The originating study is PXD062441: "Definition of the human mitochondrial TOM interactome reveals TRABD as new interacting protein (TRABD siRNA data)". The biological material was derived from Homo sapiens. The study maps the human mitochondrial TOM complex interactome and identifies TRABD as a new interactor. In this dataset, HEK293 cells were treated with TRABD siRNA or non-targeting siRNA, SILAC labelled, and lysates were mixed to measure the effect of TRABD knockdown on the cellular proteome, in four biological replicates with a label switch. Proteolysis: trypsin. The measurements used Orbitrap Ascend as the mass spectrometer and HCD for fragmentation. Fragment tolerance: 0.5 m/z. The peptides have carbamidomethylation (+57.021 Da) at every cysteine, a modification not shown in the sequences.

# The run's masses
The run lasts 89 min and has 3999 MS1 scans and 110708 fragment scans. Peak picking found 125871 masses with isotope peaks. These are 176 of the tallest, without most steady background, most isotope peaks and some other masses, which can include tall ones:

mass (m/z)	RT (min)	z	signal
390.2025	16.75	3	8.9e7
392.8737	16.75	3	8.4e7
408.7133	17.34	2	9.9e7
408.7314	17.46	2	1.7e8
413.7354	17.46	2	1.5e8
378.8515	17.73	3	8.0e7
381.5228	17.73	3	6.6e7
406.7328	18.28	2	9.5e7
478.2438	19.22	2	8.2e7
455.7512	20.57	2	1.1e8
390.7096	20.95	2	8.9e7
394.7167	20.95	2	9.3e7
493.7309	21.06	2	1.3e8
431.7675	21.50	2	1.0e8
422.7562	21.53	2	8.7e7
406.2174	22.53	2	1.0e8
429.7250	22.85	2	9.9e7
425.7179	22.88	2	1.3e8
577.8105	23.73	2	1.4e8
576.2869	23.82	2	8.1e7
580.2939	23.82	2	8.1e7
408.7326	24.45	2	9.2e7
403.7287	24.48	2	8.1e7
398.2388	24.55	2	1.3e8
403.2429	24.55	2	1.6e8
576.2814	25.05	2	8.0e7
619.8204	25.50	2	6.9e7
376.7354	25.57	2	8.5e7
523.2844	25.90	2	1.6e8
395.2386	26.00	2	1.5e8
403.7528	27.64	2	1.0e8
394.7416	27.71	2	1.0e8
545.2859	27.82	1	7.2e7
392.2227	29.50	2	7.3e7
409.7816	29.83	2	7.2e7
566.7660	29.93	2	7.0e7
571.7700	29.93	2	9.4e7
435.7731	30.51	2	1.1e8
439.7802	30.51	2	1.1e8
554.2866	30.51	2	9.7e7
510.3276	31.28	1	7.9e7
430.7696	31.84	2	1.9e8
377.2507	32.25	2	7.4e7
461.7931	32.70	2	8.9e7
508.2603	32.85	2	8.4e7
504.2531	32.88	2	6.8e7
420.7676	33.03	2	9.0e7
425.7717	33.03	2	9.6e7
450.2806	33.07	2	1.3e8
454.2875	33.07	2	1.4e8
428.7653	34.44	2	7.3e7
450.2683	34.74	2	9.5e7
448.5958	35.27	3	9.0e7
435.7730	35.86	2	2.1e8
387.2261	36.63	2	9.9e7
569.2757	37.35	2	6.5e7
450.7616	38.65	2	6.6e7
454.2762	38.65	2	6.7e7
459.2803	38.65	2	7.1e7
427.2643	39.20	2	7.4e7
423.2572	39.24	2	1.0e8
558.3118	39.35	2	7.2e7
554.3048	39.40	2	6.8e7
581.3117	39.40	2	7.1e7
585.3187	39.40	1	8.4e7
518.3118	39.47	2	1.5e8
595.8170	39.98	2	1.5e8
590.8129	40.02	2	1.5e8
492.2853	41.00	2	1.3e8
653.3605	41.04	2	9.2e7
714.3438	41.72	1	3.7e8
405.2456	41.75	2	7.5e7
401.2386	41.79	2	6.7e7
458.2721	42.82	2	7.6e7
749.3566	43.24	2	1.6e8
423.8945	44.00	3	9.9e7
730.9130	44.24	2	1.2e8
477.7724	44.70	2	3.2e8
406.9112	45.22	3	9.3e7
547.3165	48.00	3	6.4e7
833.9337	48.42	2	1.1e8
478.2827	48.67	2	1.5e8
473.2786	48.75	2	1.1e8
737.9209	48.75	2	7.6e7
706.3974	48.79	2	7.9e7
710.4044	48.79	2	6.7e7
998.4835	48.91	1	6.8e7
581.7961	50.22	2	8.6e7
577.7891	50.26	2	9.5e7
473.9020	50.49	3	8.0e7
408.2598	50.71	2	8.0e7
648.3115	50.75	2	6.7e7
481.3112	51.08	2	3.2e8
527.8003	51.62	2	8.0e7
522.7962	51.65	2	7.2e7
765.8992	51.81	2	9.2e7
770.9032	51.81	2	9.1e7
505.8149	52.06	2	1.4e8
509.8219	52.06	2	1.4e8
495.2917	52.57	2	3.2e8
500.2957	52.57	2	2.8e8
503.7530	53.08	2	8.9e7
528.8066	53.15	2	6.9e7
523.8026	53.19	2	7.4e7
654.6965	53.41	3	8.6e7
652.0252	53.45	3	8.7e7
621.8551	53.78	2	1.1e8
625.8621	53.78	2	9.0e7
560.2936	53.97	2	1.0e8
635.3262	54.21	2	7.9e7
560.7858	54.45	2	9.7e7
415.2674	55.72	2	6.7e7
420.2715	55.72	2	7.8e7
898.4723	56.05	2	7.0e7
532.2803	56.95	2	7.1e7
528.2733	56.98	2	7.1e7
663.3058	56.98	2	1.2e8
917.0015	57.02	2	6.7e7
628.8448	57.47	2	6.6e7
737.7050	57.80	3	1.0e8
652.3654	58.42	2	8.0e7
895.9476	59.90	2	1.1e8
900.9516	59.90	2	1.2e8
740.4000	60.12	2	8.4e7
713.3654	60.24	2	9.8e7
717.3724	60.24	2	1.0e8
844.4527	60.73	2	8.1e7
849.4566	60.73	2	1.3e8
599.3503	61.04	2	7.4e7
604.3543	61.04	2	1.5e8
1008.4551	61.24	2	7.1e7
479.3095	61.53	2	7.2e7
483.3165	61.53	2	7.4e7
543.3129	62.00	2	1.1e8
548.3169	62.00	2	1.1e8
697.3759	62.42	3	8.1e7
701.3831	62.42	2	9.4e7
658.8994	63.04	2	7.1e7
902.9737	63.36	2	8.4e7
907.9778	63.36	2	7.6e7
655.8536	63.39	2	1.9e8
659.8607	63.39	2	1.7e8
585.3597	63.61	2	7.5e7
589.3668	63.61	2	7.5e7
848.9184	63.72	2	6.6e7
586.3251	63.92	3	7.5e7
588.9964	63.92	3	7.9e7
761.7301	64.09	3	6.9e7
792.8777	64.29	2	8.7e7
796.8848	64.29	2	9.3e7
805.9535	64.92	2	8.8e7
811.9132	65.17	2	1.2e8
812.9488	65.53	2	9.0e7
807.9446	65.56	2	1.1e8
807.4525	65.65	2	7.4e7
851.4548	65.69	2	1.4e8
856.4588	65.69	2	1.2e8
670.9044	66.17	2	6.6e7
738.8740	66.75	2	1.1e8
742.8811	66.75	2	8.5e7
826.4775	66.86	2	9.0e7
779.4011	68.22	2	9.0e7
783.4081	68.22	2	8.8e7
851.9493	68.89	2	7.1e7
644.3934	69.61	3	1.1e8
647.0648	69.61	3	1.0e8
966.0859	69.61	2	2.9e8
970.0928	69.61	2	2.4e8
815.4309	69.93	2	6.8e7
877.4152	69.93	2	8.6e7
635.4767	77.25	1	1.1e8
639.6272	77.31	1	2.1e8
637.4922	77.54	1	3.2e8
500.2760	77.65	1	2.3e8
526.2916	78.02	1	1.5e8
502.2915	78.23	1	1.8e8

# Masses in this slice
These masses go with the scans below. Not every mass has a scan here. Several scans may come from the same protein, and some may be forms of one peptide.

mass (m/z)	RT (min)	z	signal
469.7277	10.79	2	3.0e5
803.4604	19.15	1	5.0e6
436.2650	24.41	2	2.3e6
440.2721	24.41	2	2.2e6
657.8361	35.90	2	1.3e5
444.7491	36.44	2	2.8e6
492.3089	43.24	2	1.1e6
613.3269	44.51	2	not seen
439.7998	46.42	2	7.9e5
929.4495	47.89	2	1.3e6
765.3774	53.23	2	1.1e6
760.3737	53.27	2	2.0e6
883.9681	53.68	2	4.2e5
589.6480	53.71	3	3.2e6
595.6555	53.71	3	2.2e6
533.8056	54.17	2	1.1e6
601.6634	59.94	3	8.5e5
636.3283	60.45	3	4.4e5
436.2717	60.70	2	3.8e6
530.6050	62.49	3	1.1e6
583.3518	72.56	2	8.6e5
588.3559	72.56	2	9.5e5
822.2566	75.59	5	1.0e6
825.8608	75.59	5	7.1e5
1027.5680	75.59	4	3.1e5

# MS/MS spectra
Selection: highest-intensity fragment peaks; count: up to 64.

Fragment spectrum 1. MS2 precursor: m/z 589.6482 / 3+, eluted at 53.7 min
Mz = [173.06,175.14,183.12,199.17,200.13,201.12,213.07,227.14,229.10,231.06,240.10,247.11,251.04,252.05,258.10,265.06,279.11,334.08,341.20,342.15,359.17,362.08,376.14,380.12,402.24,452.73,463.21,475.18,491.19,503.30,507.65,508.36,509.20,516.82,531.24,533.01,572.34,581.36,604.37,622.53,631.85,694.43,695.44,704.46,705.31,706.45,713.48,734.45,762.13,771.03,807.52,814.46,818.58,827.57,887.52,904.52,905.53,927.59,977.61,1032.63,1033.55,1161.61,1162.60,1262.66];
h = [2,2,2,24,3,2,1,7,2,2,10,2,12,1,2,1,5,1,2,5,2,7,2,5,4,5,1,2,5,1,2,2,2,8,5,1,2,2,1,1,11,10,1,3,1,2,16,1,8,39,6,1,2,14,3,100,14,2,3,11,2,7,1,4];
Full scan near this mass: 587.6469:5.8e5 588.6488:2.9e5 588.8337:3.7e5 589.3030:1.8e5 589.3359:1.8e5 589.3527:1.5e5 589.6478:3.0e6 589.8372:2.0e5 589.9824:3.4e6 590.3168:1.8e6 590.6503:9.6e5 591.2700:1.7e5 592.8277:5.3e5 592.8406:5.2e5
Best candidate: LLDYTEKPLYENLR
ID confidence: secure, 99%
Other candidates: none in contention
From: Serine/threonine-protein kinase VRK1 (VRK1, Q99986)
What each peak is: {"y1 +R": 175.14, "y3 +NL": 402.24, "y4 +E": 531.24, "y5 +Y": 694.43, "y6 +L": 807.52, "y7 +P": 904.52, "y7^2": 452.73, "y8 +K": 1032.63, "y8^2": 516.82, "y9 +E": 1161.61, "y9^2": 581.36, "y10 +T": 1262.66, "y10^2": 631.85, "y11^2 +Y": 713.48, "y12^2 +D": 771.03, "y13^2 +L": 827.57, "b2 +LL": 227.14, "b3 +D": 342.15, "y7-NH3": 887.52, "y11-H2O^2": 704.46, "y12-H2O^2": 762.13, "y13-H2O^2": 818.58, "a2": 199.17, "y5 iso1": 695.44, "y7 iso1": 905.53, "y8 iso1": 1033.55, "y9 iso1": 1162.60}

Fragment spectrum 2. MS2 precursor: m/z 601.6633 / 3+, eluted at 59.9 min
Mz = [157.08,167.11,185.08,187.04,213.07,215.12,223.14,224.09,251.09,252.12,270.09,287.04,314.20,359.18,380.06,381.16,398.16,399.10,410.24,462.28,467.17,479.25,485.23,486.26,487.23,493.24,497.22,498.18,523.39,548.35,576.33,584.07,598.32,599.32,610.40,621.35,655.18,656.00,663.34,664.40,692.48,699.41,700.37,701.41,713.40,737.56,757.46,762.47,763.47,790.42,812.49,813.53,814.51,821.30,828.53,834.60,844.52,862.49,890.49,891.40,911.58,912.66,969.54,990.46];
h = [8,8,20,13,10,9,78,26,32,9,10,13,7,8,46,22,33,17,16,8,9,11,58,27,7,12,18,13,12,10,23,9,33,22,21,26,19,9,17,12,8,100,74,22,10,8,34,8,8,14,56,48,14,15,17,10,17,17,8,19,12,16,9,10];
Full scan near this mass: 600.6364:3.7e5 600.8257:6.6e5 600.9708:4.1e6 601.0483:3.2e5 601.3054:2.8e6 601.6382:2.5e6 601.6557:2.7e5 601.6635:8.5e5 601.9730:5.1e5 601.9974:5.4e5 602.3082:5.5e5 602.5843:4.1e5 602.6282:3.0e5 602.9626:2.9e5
Best candidate: THPSVVPGSIAFSLPQR[+10.0083]
ID confidence: secure, 99%
Other candidates: none in contention
From: Vesicle-fusing ATPase (NSF, P46459)
What each peak is: {"y1 +R[+10.0083]": 185.08, "y3 +PQ": 410.24, "y4 +L": 523.39, "y5 +S": 610.40, "y6 +F": 757.46, "y7 +A": 828.53, "b6": 621.35, "b9 +PGS": 862.49, "y1-H2O": 167.11, "b10-H2O^2": 479.25}

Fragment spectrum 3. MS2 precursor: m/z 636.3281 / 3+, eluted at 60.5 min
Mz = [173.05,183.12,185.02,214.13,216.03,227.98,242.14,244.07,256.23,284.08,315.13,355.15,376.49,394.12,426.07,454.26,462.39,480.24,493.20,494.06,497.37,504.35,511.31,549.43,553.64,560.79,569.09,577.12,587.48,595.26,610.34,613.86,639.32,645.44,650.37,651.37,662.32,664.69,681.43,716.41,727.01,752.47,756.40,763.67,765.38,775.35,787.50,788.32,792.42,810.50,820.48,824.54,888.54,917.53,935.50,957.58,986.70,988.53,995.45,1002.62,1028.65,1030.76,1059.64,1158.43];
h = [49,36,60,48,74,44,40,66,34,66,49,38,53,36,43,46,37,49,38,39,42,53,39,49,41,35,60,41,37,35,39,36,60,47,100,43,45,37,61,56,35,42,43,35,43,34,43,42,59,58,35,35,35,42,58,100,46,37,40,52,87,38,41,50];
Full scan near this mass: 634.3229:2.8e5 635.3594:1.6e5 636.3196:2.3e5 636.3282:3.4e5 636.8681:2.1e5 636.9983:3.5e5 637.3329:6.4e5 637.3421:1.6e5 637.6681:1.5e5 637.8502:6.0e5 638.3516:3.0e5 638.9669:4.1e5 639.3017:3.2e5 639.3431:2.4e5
Best candidate: K[+8.0142]DDPLTNLNTAFDVAEK[+8.0142]
ID confidence: secure, 99%
Other candidates: none in contention
From: Alpha-actinin-1 (ACTN1, P12814)
What each peak is: {"y2 +EK[+8.0142]": 284.08, "y3 +A": 355.15, "y4 +V": 454.26, "y6 +FD": 716.41, "y7 +A": 787.50, "y8 +T": 888.54, "y9 +N": 1002.62, "b7": 792.42, "b10^2 +LNT": 560.79}

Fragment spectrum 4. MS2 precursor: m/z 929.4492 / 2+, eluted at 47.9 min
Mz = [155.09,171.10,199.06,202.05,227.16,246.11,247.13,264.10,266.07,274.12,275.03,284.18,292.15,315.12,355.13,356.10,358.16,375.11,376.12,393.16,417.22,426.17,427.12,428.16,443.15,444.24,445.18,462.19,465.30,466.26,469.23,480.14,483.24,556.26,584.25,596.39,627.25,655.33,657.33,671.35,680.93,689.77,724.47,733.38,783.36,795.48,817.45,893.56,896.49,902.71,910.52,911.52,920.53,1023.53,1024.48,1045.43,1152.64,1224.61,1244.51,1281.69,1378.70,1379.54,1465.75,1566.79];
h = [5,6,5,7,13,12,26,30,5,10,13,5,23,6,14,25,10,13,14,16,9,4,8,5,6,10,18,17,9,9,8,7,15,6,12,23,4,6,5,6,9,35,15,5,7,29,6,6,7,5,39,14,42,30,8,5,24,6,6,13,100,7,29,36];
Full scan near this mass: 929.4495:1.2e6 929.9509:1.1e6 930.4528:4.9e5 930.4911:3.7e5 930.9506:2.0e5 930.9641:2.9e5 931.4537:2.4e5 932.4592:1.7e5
Best candidate: QYTSPEEIDAQLQAEK[+8.0142]
ID confidence: secure, 99%
Other candidates: none in contention
From: 28 kDa heat- and acid-stable phosphoprotein (PDAP1, Q13442)
What each peak is: {"y1 +K[+8.0142]": 155.09, "y2 +E": 284.18, "y3 +A": 355.13, "y4 +Q": 483.24, "y5 +L": 596.39, "y6 +Q": 724.47, "y7 +A": 795.48, "y8 +D": 910.52, "y9 +I": 1023.53, "y10 +E": 1152.64, "y11 +E": 1281.69, "y12 +P": 1378.70, "y12^2": 689.77, "y13 +S": 1465.75, "y13^2": 733.38, "y14 +T": 1566.79, "b2 +QY": 292.15, "b3 +T": 393.16, "b4 +S": 480.14, "y4-H2O": 465.30, "y4-NH3": 466.26, "y8-NH3": 893.56, "y12-H2O^2": 680.93, "b2-H2O": 274.12, "b2-NH3": 275.03, "b3-H2O": 375.11, "b3-NH3": 376.12, "b4-H2O": 462.19, "b7-H2O": 817.45, "b9-H2O": 1045.43, "b11-H2O": 1244.51, "a2": 264.10, "parent-H2O^2": 920.53, "y8 iso1": 911.52, "y9 iso1": 1024.48, "y12 iso1": 1379.54}

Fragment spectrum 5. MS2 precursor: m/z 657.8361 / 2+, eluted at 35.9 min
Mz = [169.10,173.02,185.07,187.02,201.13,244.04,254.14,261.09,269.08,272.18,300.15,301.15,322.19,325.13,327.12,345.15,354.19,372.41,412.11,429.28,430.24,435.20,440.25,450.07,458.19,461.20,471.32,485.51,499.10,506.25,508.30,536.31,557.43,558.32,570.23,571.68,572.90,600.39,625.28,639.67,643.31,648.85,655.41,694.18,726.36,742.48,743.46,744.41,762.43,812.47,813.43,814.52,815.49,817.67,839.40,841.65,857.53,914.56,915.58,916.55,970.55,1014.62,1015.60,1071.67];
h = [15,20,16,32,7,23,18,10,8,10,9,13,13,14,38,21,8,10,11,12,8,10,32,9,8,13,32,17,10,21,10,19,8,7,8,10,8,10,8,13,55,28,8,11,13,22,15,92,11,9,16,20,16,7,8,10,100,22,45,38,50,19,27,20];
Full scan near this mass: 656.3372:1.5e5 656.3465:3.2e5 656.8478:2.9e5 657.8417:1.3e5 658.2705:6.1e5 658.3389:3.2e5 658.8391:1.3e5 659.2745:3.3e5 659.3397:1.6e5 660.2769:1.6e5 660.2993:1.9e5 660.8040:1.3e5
Best candidate: DGATILTHAYSR[+10.0083]
ID confidence: secure, 99%
Other candidates: none in contention
From: Translation initiation factor eIF2B subunit alpha (EIF2B1, Q14232)
What each peak is: {"y1 +R[+10.0083]": 185.07, "y2 +S": 272.18, "y3 +Y": 435.20, "y4 +A": 506.25, "y5 +H": 643.31, "y6 +T": 744.41, "y7 +L": 857.53, "y7^2": 429.28, "y8 +I": 970.55, "y9 +T": 1071.67, "y9^2": 536.31, "y11^2 +GA": 600.39, "b2 +DG": 173.02, "b3 +A": 244.04, "b4 +T": 345.15, "b5 +I": 458.19, "y2-H2O": 254.14, "y5-H2O": 625.28, "y6-H2O": 726.36, "y7-H2O": 839.40, "b4-H2O": 327.12, "b5-H2O": 440.25, "b7-NH3": 655.41, "parent-H2O^2": 648.85}

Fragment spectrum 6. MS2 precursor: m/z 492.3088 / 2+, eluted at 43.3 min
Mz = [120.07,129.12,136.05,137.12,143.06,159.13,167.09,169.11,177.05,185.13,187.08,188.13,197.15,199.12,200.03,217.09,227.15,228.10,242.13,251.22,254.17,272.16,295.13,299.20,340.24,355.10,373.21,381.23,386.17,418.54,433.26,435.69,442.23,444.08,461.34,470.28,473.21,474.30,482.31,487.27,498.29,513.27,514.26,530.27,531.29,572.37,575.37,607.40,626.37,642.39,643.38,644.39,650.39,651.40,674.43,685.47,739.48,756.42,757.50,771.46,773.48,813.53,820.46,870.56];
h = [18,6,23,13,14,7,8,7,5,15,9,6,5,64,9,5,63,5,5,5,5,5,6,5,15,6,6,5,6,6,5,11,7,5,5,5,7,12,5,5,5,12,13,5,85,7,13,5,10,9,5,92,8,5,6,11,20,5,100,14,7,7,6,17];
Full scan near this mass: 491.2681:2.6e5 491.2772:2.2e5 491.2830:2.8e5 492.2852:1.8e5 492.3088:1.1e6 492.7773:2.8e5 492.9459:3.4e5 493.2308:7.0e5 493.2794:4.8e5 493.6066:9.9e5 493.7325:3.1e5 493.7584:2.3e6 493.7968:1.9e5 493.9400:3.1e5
Best candidate: LLIIGTTSR[+10.0083]
ID confidence: secure, 99%
Other candidates: none in contention
From: Vesicle-fusing ATPase (NSF, P46459)
What each peak is: {"y1 +R[+10.0083]": 185.13, "y2 +S": 272.16, "y3 +T": 373.21, "y4 +T": 474.30, "y5 +G": 531.29, "y6 +I": 644.39, "y7 +I": 757.50, "y8 +L": 870.56, "y8^2": 435.69, "b2 +LL": 227.15, "b3 +I": 340.24, "y1-H2O": 167.09, "y2-H2O": 254.17, "y5-H2O": 513.27, "y5-NH3": 514.26, "y6-H2O": 626.37, "y7-H2O": 739.48, "a2": 199.12}

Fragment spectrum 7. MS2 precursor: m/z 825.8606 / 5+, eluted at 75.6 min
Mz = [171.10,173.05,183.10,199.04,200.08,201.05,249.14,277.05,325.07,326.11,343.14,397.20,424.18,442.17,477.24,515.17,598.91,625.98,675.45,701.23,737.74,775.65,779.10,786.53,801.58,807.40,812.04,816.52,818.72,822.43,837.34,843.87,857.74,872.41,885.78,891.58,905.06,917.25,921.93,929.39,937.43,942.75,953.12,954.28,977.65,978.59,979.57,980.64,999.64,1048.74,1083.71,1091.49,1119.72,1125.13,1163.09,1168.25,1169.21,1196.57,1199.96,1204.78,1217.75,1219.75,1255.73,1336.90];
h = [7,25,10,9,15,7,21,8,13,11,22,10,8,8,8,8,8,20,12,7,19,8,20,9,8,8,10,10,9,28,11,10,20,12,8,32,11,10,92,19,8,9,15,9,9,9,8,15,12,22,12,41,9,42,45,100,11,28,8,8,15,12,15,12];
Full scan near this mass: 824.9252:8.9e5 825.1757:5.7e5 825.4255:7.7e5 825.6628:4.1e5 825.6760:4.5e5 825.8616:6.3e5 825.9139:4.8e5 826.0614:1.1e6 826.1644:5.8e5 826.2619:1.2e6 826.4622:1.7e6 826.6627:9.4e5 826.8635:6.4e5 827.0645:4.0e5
Best candidate: QVDVPTLTGAFGILAAHVPTLQVLR[+10.0083]PGLVVVHAEDGTTSK[+8.0142]
ID confidence: secure, 99%
Other candidates: none in contention
From: ATP synthase F(1) complex subunit delta, mitochondrial (ATP5F1D, P30049)
What each peak is: {"y8": 816.52, "y9^2 +H": 477.24, "y12^2 +VVV": 625.98, "y21^2": 1119.72, "y22^2 +P": 1168.25, "y23^2 +V": 1217.75, "y28^3": 980.64, "y29^3 +G": 999.64, "y30^3 +F": 1048.74, "y32^3 +GA": 1091.49, "y33^3 +T": 1125.13, "y34^3 +L": 1163.09, "y35^3 +T": 1196.57, "b4": 442.17, "b27^3": 921.93, "b4-H2O": 424.18, "b8-NH3": 837.34, "a2": 200.08, "b3-H2O or y3-H2O": 325.07, "y3 or b3": 343.14, "parent-H2O^5": 822.43}

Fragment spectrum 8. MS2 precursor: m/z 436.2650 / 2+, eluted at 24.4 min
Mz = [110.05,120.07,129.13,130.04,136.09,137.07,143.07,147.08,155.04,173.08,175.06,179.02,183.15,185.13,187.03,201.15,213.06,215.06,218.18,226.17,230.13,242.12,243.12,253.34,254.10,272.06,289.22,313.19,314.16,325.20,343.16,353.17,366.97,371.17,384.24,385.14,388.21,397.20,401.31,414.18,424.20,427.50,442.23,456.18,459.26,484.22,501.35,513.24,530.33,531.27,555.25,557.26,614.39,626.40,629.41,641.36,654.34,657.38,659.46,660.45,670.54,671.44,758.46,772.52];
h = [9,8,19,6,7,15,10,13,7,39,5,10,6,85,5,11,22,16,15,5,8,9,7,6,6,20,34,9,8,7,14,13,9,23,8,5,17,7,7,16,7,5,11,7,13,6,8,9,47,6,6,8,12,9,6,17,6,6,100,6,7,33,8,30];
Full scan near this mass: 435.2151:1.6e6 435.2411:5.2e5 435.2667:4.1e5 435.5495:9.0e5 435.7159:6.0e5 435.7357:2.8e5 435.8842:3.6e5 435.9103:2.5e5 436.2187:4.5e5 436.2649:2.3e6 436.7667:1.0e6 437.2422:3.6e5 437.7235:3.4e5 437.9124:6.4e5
Best candidate: VLEAAVAAK
ID confidence: secure, 99%
Other candidates: none in contention
From: Translation initiation factor eIF2B subunit alpha (EIF2B1, Q14232)
What each peak is: {"y1 +K": 147.08, "y2 +A": 218.18, "y3 +A": 289.22, "y4 +V": 388.21, "y5 +A": 459.26, "y5^2": 230.13, "y6 +A": 530.33, "y7 +E": 659.46, "y8 +L": 772.52, "b2 +VL": 213.06, "b5 +EAA": 484.22, "b7 +VA": 654.34, "y1-H2O": 129.13, "y2-NH3": 201.15, "y5-NH3": 442.23, "y7-H2O": 641.36, "a2": 185.13, "a7": 626.40, "y6 iso1": 531.27, "y7 iso1": 660.45}

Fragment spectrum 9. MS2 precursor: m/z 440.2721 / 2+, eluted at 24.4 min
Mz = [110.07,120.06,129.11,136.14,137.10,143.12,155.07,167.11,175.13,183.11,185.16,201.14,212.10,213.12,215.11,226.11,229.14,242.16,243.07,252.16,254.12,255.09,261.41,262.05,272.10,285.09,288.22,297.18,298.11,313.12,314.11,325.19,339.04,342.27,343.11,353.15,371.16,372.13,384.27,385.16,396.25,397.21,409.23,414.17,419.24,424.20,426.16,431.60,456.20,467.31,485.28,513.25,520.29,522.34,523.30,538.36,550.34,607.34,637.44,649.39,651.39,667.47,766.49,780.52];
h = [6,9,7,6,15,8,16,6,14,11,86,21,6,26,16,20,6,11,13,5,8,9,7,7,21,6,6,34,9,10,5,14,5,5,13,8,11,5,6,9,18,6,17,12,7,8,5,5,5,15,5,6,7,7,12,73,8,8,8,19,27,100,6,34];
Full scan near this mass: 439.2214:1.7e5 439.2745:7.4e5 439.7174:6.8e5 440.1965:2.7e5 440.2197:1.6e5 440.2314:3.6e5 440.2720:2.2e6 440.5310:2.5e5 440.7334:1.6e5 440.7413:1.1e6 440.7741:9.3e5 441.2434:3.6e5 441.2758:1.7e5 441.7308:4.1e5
Relative to scan 8, the neutral mass is about 8.01 Da heavier. Recurring here: that scan's b2. Moved by the same mass: that scan's y1 to 155.07, y2 to 226.11, y3 to 297.18, y4 to 396.25, y5 to 467.31.
Best candidate: VLEAAVAAK[+8.0142]
ID confidence: secure, 99%
Other candidates: none in contention
From: Translation initiation factor eIF2B subunit alpha (EIF2B1, Q14232)
What each peak is: {"y1 +K[+8.0142]": 155.07, "y2 +A": 226.11, "y3 +A": 297.18, "y4 +V": 396.25, "y5 +A": 467.31, "y6 +A": 538.36, "y7 +E": 667.47, "y8 +L": 780.52, "b2 +VL": 213.12, "b3 +E": 342.27, "y1-H2O": 137.10, "y6-H2O": 520.29, "y7-H2O": 649.39, "a2": 185.16, "b3-NH3 or y7-H2O^2": 325.19, "y4 iso1": 397.21}

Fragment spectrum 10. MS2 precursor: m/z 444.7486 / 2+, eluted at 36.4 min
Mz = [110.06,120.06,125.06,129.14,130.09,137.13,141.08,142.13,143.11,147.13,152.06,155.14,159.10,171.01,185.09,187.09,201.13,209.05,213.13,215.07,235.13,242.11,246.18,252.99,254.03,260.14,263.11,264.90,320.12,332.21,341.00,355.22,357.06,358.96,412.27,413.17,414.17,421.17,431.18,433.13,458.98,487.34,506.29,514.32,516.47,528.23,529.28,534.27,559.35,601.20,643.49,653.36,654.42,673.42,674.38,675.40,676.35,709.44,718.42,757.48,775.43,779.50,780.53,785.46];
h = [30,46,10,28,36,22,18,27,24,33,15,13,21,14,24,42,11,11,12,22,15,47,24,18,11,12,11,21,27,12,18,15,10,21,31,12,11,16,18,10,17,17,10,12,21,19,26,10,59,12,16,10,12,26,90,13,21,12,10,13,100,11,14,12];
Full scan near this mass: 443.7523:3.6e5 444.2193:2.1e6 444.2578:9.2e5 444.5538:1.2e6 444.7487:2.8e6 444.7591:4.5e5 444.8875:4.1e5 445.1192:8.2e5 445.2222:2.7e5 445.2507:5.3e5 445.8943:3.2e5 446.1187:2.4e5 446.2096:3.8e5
Best candidate: LTDFGLSK[+8.0142]
ID confidence: uncertain, 50%
Other candidates: ITDFGLSK[+8.0142] - uncertain, 50%
I/L variants: identical fragment masses.
From: Ribosomal protein S6 kinase alpha-3 (RPS6KA3, P51812) (or a close relative)
What each peak is (best match): {"y1 +K[+8.0142]": 155.14, "y2 +S": 242.11, "y3 +L": 355.22, "y4 +G": 412.27, "y5 +F": 559.35, "y6 +D": 674.38, "y7 +T": 775.43, "b2 +LT": 215.07, "b5 +DFG": 534.27, "y1-H2O": 137.13, "a2": 187.09, "imm(F)": 120.06, "y4 iso1": 413.17, "y6 iso1": 675.40}

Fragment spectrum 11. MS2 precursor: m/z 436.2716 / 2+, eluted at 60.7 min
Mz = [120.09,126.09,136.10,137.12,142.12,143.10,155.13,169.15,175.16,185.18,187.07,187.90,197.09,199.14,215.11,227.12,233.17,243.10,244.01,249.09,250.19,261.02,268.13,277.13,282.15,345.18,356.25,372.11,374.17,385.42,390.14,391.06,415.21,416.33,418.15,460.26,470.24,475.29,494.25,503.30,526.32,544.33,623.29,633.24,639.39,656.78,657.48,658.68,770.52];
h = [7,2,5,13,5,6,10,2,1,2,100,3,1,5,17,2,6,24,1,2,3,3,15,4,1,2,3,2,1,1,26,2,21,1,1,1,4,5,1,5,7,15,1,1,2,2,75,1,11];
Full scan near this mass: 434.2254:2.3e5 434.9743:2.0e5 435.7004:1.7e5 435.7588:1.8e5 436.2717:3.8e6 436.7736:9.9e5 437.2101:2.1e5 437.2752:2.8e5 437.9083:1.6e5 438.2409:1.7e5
Best candidate: TLLEFLK[+8.0142]
ID confidence: secure, 99%
Other candidates: none in contention
From: Translation initiation factor eIF2B subunit alpha (EIF2B1, Q14232)
What each peak is: {"y1 +K[+8.0142]": 155.13, "y2 +L": 268.13, "y3 +F": 415.21, "y4 +E": 544.33, "y5 +L": 657.48, "y6 +L": 770.52, "b2 +TL": 215.11, "y1-H2O": 137.12, "y2-H2O": 250.19, "y4-H2O": 526.32, "a2": 187.07, "imm(F)": 120.09, "y3 iso1": 416.33}

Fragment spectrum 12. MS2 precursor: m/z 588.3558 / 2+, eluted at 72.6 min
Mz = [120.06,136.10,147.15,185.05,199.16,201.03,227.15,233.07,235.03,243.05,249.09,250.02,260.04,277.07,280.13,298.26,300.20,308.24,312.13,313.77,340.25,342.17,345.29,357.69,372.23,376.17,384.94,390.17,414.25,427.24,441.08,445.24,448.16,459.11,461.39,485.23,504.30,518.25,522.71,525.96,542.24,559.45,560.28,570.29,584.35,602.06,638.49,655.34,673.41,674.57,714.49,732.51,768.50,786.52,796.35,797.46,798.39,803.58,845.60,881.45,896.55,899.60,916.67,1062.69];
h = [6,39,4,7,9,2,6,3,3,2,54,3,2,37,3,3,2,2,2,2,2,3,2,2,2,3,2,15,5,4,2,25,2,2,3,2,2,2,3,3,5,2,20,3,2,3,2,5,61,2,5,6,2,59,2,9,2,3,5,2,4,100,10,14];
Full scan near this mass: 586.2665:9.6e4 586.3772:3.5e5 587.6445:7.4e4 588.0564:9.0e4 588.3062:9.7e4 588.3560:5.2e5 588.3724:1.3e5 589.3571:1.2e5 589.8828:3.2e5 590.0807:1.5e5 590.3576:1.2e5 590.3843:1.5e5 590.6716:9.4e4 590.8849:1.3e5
Best candidate: LYLILDFLR[+10.0083]
ID confidence: secure, 99%
Other candidates: none in contention
From: Ribosomal protein S6 kinase alpha-3 (RPS6KA3, P51812) (or a close relative)
What each peak is: {"y1 +R[+10.0083]": 185.05, "y2 +L": 298.26, "y3 +F": 445.24, "y4 +D": 560.28, "y5 +L": 673.41, "y6 +I": 786.52, "y7 +L": 899.60, "y8 +Y": 1062.69, "b2 +LY": 277.07, "b3 +L": 390.17, "y2-H2O": 280.13, "y3-H2O": 427.24, "y4-H2O": 542.24, "y5-H2O": 655.34, "y6-H2O": 768.50, "y7-H2O": 881.45, "b3-H2O": 372.23, "b4-H2O": 485.23, "a2": 249.09, "imm(F)": 120.06, "imm(Y)": 136.10, "y5 iso1": 674.57}

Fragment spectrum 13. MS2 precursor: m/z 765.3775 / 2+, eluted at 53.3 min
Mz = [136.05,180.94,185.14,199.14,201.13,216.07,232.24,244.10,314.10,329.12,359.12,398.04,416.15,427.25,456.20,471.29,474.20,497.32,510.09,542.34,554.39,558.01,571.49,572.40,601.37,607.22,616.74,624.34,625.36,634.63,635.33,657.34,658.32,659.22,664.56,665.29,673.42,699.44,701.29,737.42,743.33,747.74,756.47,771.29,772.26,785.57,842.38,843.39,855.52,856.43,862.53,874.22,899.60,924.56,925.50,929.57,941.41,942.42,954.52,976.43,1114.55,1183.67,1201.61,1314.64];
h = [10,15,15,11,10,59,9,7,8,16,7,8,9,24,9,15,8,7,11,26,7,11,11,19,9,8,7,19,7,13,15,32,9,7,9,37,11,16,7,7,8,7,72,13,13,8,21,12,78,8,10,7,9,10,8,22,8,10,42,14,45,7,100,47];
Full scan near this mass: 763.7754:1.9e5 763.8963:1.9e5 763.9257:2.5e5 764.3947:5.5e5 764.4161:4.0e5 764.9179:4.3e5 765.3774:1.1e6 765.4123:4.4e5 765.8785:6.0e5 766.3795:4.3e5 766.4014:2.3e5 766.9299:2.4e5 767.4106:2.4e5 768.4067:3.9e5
Best candidate: SQLSCVVVDDIER[+10.0083]
ID confidence: secure, 99%
Other candidates: none in contention
From: Vesicle-fusing ATPase (NSF, P46459)
What each peak is: {"y1 +R[+10.0083]": 185.14, "y2 +E": 314.10, "y3 +I": 427.25, "y4 +D": 542.34, "y5 +D": 657.34, "y7 +VV": 855.52, "y8 +V": 954.52, "y9 +C": 1114.55, "y9^2": 558.01, "y10 +S": 1201.61, "y10^2": 601.37, "y11 +L": 1314.64, "b2 +SQ": 216.07, "b3 +L": 329.12, "b4 +S": 416.15, "y10-H2O": 1183.67, "b2-NH3": 199.14}

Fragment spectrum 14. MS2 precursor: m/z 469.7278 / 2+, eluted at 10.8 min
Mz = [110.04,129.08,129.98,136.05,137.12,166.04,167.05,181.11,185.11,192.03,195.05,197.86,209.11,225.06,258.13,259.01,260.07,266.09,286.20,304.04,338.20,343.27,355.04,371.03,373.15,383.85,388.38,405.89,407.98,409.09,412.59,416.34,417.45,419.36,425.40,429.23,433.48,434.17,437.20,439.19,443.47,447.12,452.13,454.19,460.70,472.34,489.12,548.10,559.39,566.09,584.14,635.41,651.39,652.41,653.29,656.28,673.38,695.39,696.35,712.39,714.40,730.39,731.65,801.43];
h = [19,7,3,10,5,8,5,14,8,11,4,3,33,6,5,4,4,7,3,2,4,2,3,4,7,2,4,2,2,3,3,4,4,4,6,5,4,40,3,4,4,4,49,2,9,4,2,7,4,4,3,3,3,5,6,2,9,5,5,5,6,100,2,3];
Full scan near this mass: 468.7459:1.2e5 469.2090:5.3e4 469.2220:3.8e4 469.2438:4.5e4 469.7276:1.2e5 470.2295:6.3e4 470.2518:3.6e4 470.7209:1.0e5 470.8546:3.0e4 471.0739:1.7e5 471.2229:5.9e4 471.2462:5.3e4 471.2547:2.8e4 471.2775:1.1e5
Best candidate: AHGNSGMVR[+10.0083]
ID confidence: secure, 99%
Other candidates: none in contention
From: Large ribosomal subunit protein eL33 (RPL35A, P18077)
What each peak is: {"y1 +R[+10.0083]": 185.11, "y4 +GMV": 472.34, "y5 +S": 559.39, "y6 +N": 673.38, "y7 +G": 730.39, "y8^2 +H": 434.17, "b2 +AH": 209.11, "b3 +G": 266.09, "y6-NH3": 656.28, "y7-H2O": 712.39, "b2-NH3": 192.03, "a2": 181.11, "parent-H2O^2": 460.70, "imm(H)": 110.04}

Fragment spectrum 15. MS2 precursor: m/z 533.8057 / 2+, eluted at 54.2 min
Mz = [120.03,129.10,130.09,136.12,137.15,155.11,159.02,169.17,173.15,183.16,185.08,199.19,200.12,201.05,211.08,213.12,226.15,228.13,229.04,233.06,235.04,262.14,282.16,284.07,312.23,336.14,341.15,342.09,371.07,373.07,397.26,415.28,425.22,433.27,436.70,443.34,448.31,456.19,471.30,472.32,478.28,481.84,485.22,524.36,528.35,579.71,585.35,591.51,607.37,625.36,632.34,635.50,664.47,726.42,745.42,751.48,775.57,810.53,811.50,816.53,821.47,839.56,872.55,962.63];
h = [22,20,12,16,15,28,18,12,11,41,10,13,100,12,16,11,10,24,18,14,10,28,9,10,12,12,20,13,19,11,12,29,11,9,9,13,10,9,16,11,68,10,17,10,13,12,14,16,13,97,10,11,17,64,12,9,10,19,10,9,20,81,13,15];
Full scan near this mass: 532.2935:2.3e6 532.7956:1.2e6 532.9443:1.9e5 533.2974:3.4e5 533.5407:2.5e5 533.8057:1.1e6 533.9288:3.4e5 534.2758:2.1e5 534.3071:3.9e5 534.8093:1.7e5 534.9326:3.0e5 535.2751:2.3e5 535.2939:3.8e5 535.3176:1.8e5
Best candidate: NLLTPLMEK[+8.0142]
ID confidence: secure, 99%
Other candidates: none in contention
From: Exportin-T (XPOT, O43592)
What each peak is: {"y1 +K[+8.0142]": 155.11, "y2 +E": 284.07, "y3 +M": 415.28, "y4 +L": 528.35, "y5 +P": 625.36, "y6 +T": 726.42, "y7 +L": 839.56, "b2 +NL": 228.13, "b3 +L": 341.15, "y3-H2O": 397.26, "y5-H2O": 607.37, "y7-H2O": 821.47, "b2-NH3": 211.08, "b4-NH3": 425.22, "a2": 200.12}

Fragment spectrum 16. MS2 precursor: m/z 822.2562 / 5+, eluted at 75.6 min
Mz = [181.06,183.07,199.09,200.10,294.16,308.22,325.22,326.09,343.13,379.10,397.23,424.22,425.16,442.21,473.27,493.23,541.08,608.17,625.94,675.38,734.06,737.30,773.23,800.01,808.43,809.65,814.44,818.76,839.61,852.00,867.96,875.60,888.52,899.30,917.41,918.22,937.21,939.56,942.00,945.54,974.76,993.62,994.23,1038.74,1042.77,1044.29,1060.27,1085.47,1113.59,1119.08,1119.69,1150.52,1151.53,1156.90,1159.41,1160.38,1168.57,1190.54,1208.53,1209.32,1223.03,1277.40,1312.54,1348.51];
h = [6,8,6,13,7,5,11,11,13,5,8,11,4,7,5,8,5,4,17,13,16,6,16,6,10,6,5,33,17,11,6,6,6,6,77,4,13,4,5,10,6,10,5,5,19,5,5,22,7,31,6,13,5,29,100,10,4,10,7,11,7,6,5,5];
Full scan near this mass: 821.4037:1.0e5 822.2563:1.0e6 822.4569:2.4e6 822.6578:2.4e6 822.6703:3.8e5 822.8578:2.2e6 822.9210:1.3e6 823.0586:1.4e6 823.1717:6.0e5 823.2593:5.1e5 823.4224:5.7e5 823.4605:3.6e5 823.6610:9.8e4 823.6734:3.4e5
Compared with scan 7, this peptide measures about 18.02 Da lighter. Shared peaks include scan 7's b4. Moved by the same mass, divided by the ion's charge: that scan's y22^2 to 1159.41, y28^3 to 974.76, y29^3 to 993.62, y32^3 to 1085.47, y33^3 to 1119.08.
Best candidate: QVDVPTLTGAFGILAAHVPTLQVLRPGLVVVHAEDGTTSK
ID confidence: secure, 99%
Other candidates: none in contention
From: ATP synthase F(1) complex subunit delta, mitochondrial (ATP5F1D, P30049)
What each peak is: {"y5": 493.23, "y6 +D": 608.17, "y7 +E": 737.30, "y8 +A": 808.43, "y9 +H": 945.54, "y9^2": 473.27, "y18^2": 939.56, "y20^2 +LQ": 1060.27, "y22^2 +PT": 1159.41, "y22^3": 773.23, "y24^2 +HV": 1277.40, "y24^3": 852.00, "y25^3 +A": 875.60, "y27^3 +LA": 937.21, "y28^3 +I": 974.76, "y29^3 +G": 993.62, "y32^3 +GAF": 1085.47, "y33^3 +T": 1119.08, "y35^3 +TL": 1190.54, "b3 +QVD": 343.13, "b4 +V": 442.21, "b3-H2O": 325.22, "b3-NH3": 326.09, "b4-H2O": 424.22, "b12-H2O": 1168.57, "a2": 200.10, "b21-H2O^2 or y30^3": 1042.77, "y34^3 or b23-NH3^2": 1156.90, "parent-H2O^5": 818.76}

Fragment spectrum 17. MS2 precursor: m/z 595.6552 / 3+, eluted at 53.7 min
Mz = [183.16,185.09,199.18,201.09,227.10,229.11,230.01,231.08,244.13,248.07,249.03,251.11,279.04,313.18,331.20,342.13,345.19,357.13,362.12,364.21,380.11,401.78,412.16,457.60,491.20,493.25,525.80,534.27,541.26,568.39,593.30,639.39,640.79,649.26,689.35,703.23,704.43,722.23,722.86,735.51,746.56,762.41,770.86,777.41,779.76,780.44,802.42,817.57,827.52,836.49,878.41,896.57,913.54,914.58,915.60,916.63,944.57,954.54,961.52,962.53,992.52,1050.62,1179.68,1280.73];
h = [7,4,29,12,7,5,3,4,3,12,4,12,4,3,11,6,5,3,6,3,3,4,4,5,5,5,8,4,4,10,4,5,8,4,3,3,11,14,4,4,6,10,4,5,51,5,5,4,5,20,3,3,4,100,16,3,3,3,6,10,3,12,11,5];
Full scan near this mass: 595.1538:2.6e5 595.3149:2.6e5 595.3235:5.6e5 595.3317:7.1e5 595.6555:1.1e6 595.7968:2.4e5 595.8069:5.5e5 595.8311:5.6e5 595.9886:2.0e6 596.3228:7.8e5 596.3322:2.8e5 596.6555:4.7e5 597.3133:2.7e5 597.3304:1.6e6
Compared with scan 1, the neutral mass is about 18.02 Da heavier. Recurring here: that scan's b2 and b3. Shifted by that mass, divided by the ion's charge: scan 1's y8 to 1050.62, y8^2 to 525.80, y9 to 1179.68, y10 to 1280.73, y10^2 to 640.79.
Best candidate: LLDYTEK[+8.0142]PLYENLR[+10.0083]
ID confidence: secure, 99%
Other candidates: none in contention
From: Serine/threonine-protein kinase VRK1 (VRK1, Q99986)
What each peak is: {"y1 +R[+10.0083]": 185.09, "y3 +NL": 412.16, "y5 +YE": 704.43, "y6 +L": 817.57, "y7 +P": 914.58, "y8 +K[+8.0142]": 1050.62, "y8^2": 525.80, "y9 +E": 1179.68, "y10 +T": 1280.73, "y10^2": 640.79, "y11^2 +Y": 722.23, "y12^2 +D": 779.76, "y13^2 +L": 836.49, "b2 +LL": 227.10, "b3 +D": 342.13, "a2": 199.18, "y7 iso1": 915.60}

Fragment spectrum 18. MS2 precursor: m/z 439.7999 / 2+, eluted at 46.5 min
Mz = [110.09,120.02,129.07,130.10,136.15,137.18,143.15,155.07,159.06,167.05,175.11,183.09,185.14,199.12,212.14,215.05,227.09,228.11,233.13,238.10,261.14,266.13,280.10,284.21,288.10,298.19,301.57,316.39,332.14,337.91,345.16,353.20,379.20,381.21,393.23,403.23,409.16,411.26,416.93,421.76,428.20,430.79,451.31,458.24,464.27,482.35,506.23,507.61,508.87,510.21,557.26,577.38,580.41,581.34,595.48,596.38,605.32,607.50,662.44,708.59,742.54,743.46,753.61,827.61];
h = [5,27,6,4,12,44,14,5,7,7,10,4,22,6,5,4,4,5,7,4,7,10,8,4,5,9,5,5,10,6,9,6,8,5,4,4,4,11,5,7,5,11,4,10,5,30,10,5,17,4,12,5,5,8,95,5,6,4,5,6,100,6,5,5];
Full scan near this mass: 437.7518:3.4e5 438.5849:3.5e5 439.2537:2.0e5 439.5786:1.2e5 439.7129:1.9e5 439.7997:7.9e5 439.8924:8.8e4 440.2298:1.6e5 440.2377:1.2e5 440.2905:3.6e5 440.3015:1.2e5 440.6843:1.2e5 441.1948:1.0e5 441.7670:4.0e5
Best candidate: K[+8.0142]FLALLR[+10.0083]
ID confidence: secure, 99%
Other candidates: none in contention
From: Vesicle-fusing ATPase (NSF, P46459)
What each peak is: {"y1 +R[+10.0083]": 185.14, "y2 +L": 298.19, "y3 +L": 411.26, "y4 +A": 482.35, "y5 +L": 595.48, "y6 +F": 742.54, "b2 +K[+8.0142]F": 284.21, "b5 +LAL": 581.34, "y5-H2O": 577.38, "b2-H2O": 266.13, "b3-H2O": 379.20, "b4-NH3": 451.31, "parent-H2O^2": 430.79, "imm(F)": 120.02, "y5 iso1": 596.38, "y6 iso1": 743.46}

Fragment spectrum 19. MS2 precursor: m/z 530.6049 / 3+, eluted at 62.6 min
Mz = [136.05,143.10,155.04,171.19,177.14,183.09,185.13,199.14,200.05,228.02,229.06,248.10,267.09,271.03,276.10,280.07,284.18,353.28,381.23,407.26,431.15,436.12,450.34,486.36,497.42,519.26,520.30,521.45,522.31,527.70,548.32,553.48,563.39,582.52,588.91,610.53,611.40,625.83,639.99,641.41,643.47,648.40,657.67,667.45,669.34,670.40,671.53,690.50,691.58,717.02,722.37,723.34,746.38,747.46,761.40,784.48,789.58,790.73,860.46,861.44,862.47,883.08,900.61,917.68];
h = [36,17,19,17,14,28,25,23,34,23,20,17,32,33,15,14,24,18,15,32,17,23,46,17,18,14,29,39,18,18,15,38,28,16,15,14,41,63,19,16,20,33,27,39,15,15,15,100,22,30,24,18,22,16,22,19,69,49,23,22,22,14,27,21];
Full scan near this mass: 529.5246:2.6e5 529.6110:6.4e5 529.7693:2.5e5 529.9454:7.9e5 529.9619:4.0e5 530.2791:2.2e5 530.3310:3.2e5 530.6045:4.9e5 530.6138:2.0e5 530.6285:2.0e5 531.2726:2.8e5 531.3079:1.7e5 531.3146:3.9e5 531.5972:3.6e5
Best candidate: FFCFQVLEHQVK[+8.0142]
ID confidence: uncertain, 40%
Other candidates: none of these - uncertain, 60%
From: Exportin-T (XPOT, O43592), if the peptide is right
What each peak is: {"y1 +K[+8.0142]": 155.04, "y4 +HQV": 519.26, "y5 +E": 648.40, "y6 +L": 761.40, "y6^2": 381.23, "y7 +V": 860.46, "y7^2": 431.15, "a2": 267.09}

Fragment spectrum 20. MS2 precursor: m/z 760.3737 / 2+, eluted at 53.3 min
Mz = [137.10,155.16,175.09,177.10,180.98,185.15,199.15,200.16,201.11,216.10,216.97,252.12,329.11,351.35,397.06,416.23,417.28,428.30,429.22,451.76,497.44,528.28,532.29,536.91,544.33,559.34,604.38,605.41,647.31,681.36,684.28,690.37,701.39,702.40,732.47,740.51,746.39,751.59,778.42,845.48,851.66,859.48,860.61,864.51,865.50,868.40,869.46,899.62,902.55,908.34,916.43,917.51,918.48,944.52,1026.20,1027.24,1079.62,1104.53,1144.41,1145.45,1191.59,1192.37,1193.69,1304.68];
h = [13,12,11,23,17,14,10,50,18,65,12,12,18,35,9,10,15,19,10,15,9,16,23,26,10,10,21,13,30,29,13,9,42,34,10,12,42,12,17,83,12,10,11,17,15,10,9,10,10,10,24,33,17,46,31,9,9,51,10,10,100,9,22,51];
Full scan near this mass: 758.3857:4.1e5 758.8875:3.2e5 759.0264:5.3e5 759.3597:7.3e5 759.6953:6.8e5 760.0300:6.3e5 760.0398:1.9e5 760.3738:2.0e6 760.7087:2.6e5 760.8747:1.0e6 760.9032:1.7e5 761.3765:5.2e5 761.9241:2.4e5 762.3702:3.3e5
Compared with scan 13, the neutral mass is about 10.01 Da lighter. The peaks in common include that scan's b2, b3 and b4. Moved by the same mass: that scan's y1 to 175.09, y3 to 417.28, y4 to 532.29, y5 to 647.31, y7 to 845.48.
Best candidate: SQLSCVVVDDIER
ID confidence: secure, 99%
Other candidates: none in contention
From: Vesicle-fusing ATPase (NSF, P46459)
What each peak is: {"y1 +R": 175.09, "y3 +IE": 417.28, "y4 +D": 532.29, "y5 +D": 647.31, "y6 +V": 746.39, "y7 +V": 845.48, "y8 +V": 944.52, "y9 +C": 1104.53, "y10 +S": 1191.59, "y11 +L": 1304.68, "b2 +SQ": 216.10, "b3 +L": 329.11, "b4 +S": 416.23, "b2-NH3": 199.15, "parent-H2O^2": 751.59}

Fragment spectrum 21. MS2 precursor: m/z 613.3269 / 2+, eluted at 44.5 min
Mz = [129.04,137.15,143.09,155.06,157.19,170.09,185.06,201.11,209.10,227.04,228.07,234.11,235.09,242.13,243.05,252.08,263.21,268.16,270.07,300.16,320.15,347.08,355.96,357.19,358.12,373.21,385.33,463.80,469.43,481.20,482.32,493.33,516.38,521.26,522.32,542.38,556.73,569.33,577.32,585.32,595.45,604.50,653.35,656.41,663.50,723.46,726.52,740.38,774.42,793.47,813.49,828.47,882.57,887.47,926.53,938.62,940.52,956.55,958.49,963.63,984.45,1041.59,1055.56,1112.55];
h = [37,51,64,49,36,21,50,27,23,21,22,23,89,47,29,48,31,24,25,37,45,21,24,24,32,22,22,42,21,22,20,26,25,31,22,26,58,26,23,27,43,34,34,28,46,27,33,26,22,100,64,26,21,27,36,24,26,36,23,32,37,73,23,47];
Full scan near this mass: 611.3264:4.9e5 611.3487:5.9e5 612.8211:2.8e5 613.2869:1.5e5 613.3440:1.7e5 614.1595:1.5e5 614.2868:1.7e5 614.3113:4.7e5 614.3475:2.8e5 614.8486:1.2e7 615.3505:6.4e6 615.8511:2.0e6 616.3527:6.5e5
Best candidate: IADLCHTFIK[+8.0142]
ID confidence: secure, 99%
Other candidates: none in contention
From: Translation initiation factor eIF2B subunit alpha (EIF2B1, Q14232)
What each peak is: {"y1 +K[+8.0142]": 155.06, "y2 +I": 268.16, "y4 +TF": 516.38, "y5 +H": 653.35, "y6 +C": 813.49, "y7 +L": 926.53, "y7^2": 463.80, "y8 +D": 1041.59, "y8^2": 521.26, "y9 +A": 1112.55, "y9^2": 556.73, "b2 +IA": 185.06, "b3 +D": 300.16, "b8": 958.49, "y1-H2O": 137.15, "b8-H2O": 940.52, "a2": 157.19, "a4": 385.33, "parent-H2O^2": 604.50}

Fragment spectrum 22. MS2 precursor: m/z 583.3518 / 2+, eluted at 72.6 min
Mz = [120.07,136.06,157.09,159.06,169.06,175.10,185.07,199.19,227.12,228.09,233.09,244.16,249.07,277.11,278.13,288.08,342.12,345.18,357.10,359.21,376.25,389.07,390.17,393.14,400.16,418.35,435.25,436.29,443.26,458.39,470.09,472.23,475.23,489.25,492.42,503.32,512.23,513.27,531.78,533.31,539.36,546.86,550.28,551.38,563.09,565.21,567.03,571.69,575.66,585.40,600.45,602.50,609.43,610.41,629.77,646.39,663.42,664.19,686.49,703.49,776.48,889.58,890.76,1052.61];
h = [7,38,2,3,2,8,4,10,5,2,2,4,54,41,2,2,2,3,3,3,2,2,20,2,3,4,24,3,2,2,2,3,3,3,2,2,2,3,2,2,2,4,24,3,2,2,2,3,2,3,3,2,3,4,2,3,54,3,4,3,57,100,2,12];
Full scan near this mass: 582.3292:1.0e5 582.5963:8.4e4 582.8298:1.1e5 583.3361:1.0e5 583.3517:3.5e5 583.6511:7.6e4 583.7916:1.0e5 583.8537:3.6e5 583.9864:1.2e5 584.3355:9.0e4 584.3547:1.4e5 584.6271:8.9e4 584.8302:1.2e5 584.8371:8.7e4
Relative to scan 12, this peptide measures about 10.01 Da lighter. Shared peaks include that scan's b2 and b3. Shifted by that mass: that scan's y1 to 175.10, y2 to 288.08, y3 to 435.25, y4 to 550.28, y5 to 663.42.
Best candidate: LYLILDFLR
ID confidence: secure, 99%
Other candidates: none in contention
From: Ribosomal protein S6 kinase alpha-3 (RPS6KA3, P51812) (or a close relative)
What each peak is: {"y1 +R": 175.10, "y2 +L": 288.08, "y3 +F": 435.25, "y4 +D": 550.28, "y5 +L": 663.42, "y6 +I": 776.48, "y7 +L": 889.58, "y8 +Y": 1052.61, "b2 +LY": 277.11, "b3 +L": 390.17, "b4 +I": 503.32, "y1-H2O": 157.09, "y4-NH3": 533.31, "y5-NH3": 646.39, "a2": 249.07, "imm(F)": 120.07, "imm(Y)": 136.06, "y3 iso1": 436.29, "y4 iso1": 551.38, "y7 iso1": 890.76}

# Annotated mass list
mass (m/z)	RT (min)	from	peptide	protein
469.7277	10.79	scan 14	AHGNSGMVR[+10.0083]	RPL35A
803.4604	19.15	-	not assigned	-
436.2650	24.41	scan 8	VLEAAVAAK	EIF2B1
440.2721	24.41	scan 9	VLEAAVAAK[+8.0142]	EIF2B1
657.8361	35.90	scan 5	DGATILTHAYSR[+10.0083]	EIF2B1
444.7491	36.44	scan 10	LTDFGLSK[+8.0142] (I or L uncertain)	RPS6KA3 (or a close relative)
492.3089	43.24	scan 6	LLIIGTTSR[+10.0083]	NSF
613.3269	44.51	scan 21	IADLCHTFIK[+8.0142]	EIF2B1
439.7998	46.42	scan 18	K[+8.0142]FLALLR[+10.0083]	NSF
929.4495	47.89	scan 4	QYTSPEEIDAQLQAEK[+8.0142]	PDAP1
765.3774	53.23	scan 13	SQLSCVVVDDIER[+10.0083]	NSF
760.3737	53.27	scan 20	SQLSCVVVDDIER	NSF
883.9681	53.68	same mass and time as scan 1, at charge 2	LLDYTEKPLYENLR	VRK1
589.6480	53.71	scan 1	LLDYTEKPLYENLR	VRK1
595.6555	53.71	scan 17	LLDYTEK[+8.0142]PLYENLR[+10.0083]	VRK1
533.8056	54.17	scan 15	NLLTPLMEK[+8.0142]	XPOT
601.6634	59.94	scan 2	THPSVVPGSIAFSLPQR[+10.0083]	NSF
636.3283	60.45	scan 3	K[+8.0142]DDPLTNLNTAFDVAEK[+8.0142]	ACTN1
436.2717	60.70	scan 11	TLLEFLK[+8.0142]	EIF2B1
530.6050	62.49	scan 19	FFCFQVLEHQVK[+8.0142] (only a guess)	XPOT, if the peptide is right
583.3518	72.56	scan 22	LYLILDFLR	RPS6KA3 (or a close relative)
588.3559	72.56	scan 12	LYLILDFLR[+10.0083]	RPS6KA3 (or a close relative)
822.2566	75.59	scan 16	QVDVPTLTGAFGILAAHVPTLQVLRPGLVVVHAEDGTTSK	ATP5F1D
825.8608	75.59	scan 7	QVDVPTLTGAFGILAAHVPTLQVLR[+10.0083]PGLVVVHAEDGTTSK[+8.0142]	ATP5F1D
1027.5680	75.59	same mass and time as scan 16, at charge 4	QVDVPTLTGAFGILAAHVPTLQVLRPGLVVVHAEDGTTSK	ATP5F1D

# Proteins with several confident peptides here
- Scans 2, 6, 13, 18 and 20: 4 peptides of Vesicle-fusing ATPase (NSF, P46459). These scans cover residues 51-67, 595-607, 640-648 and 728-734 of its 744 residues.
- Scans 5, 8, 9, 11 and 21: 4 peptides of Translation initiation factor eIF2B subunit alpha (EIF2B1, Q14232). These scans cover residues 29-35, 111-132 and 137-145 of its 305 residues.
- Scans 10, 12 and 22: 2 peptides of Ribosomal protein S6 kinase alpha-3 (RPS6KA3, P51812). These scans cover residues 143-151 and 209-216 of its 740 residues. Each could also come from a close relative.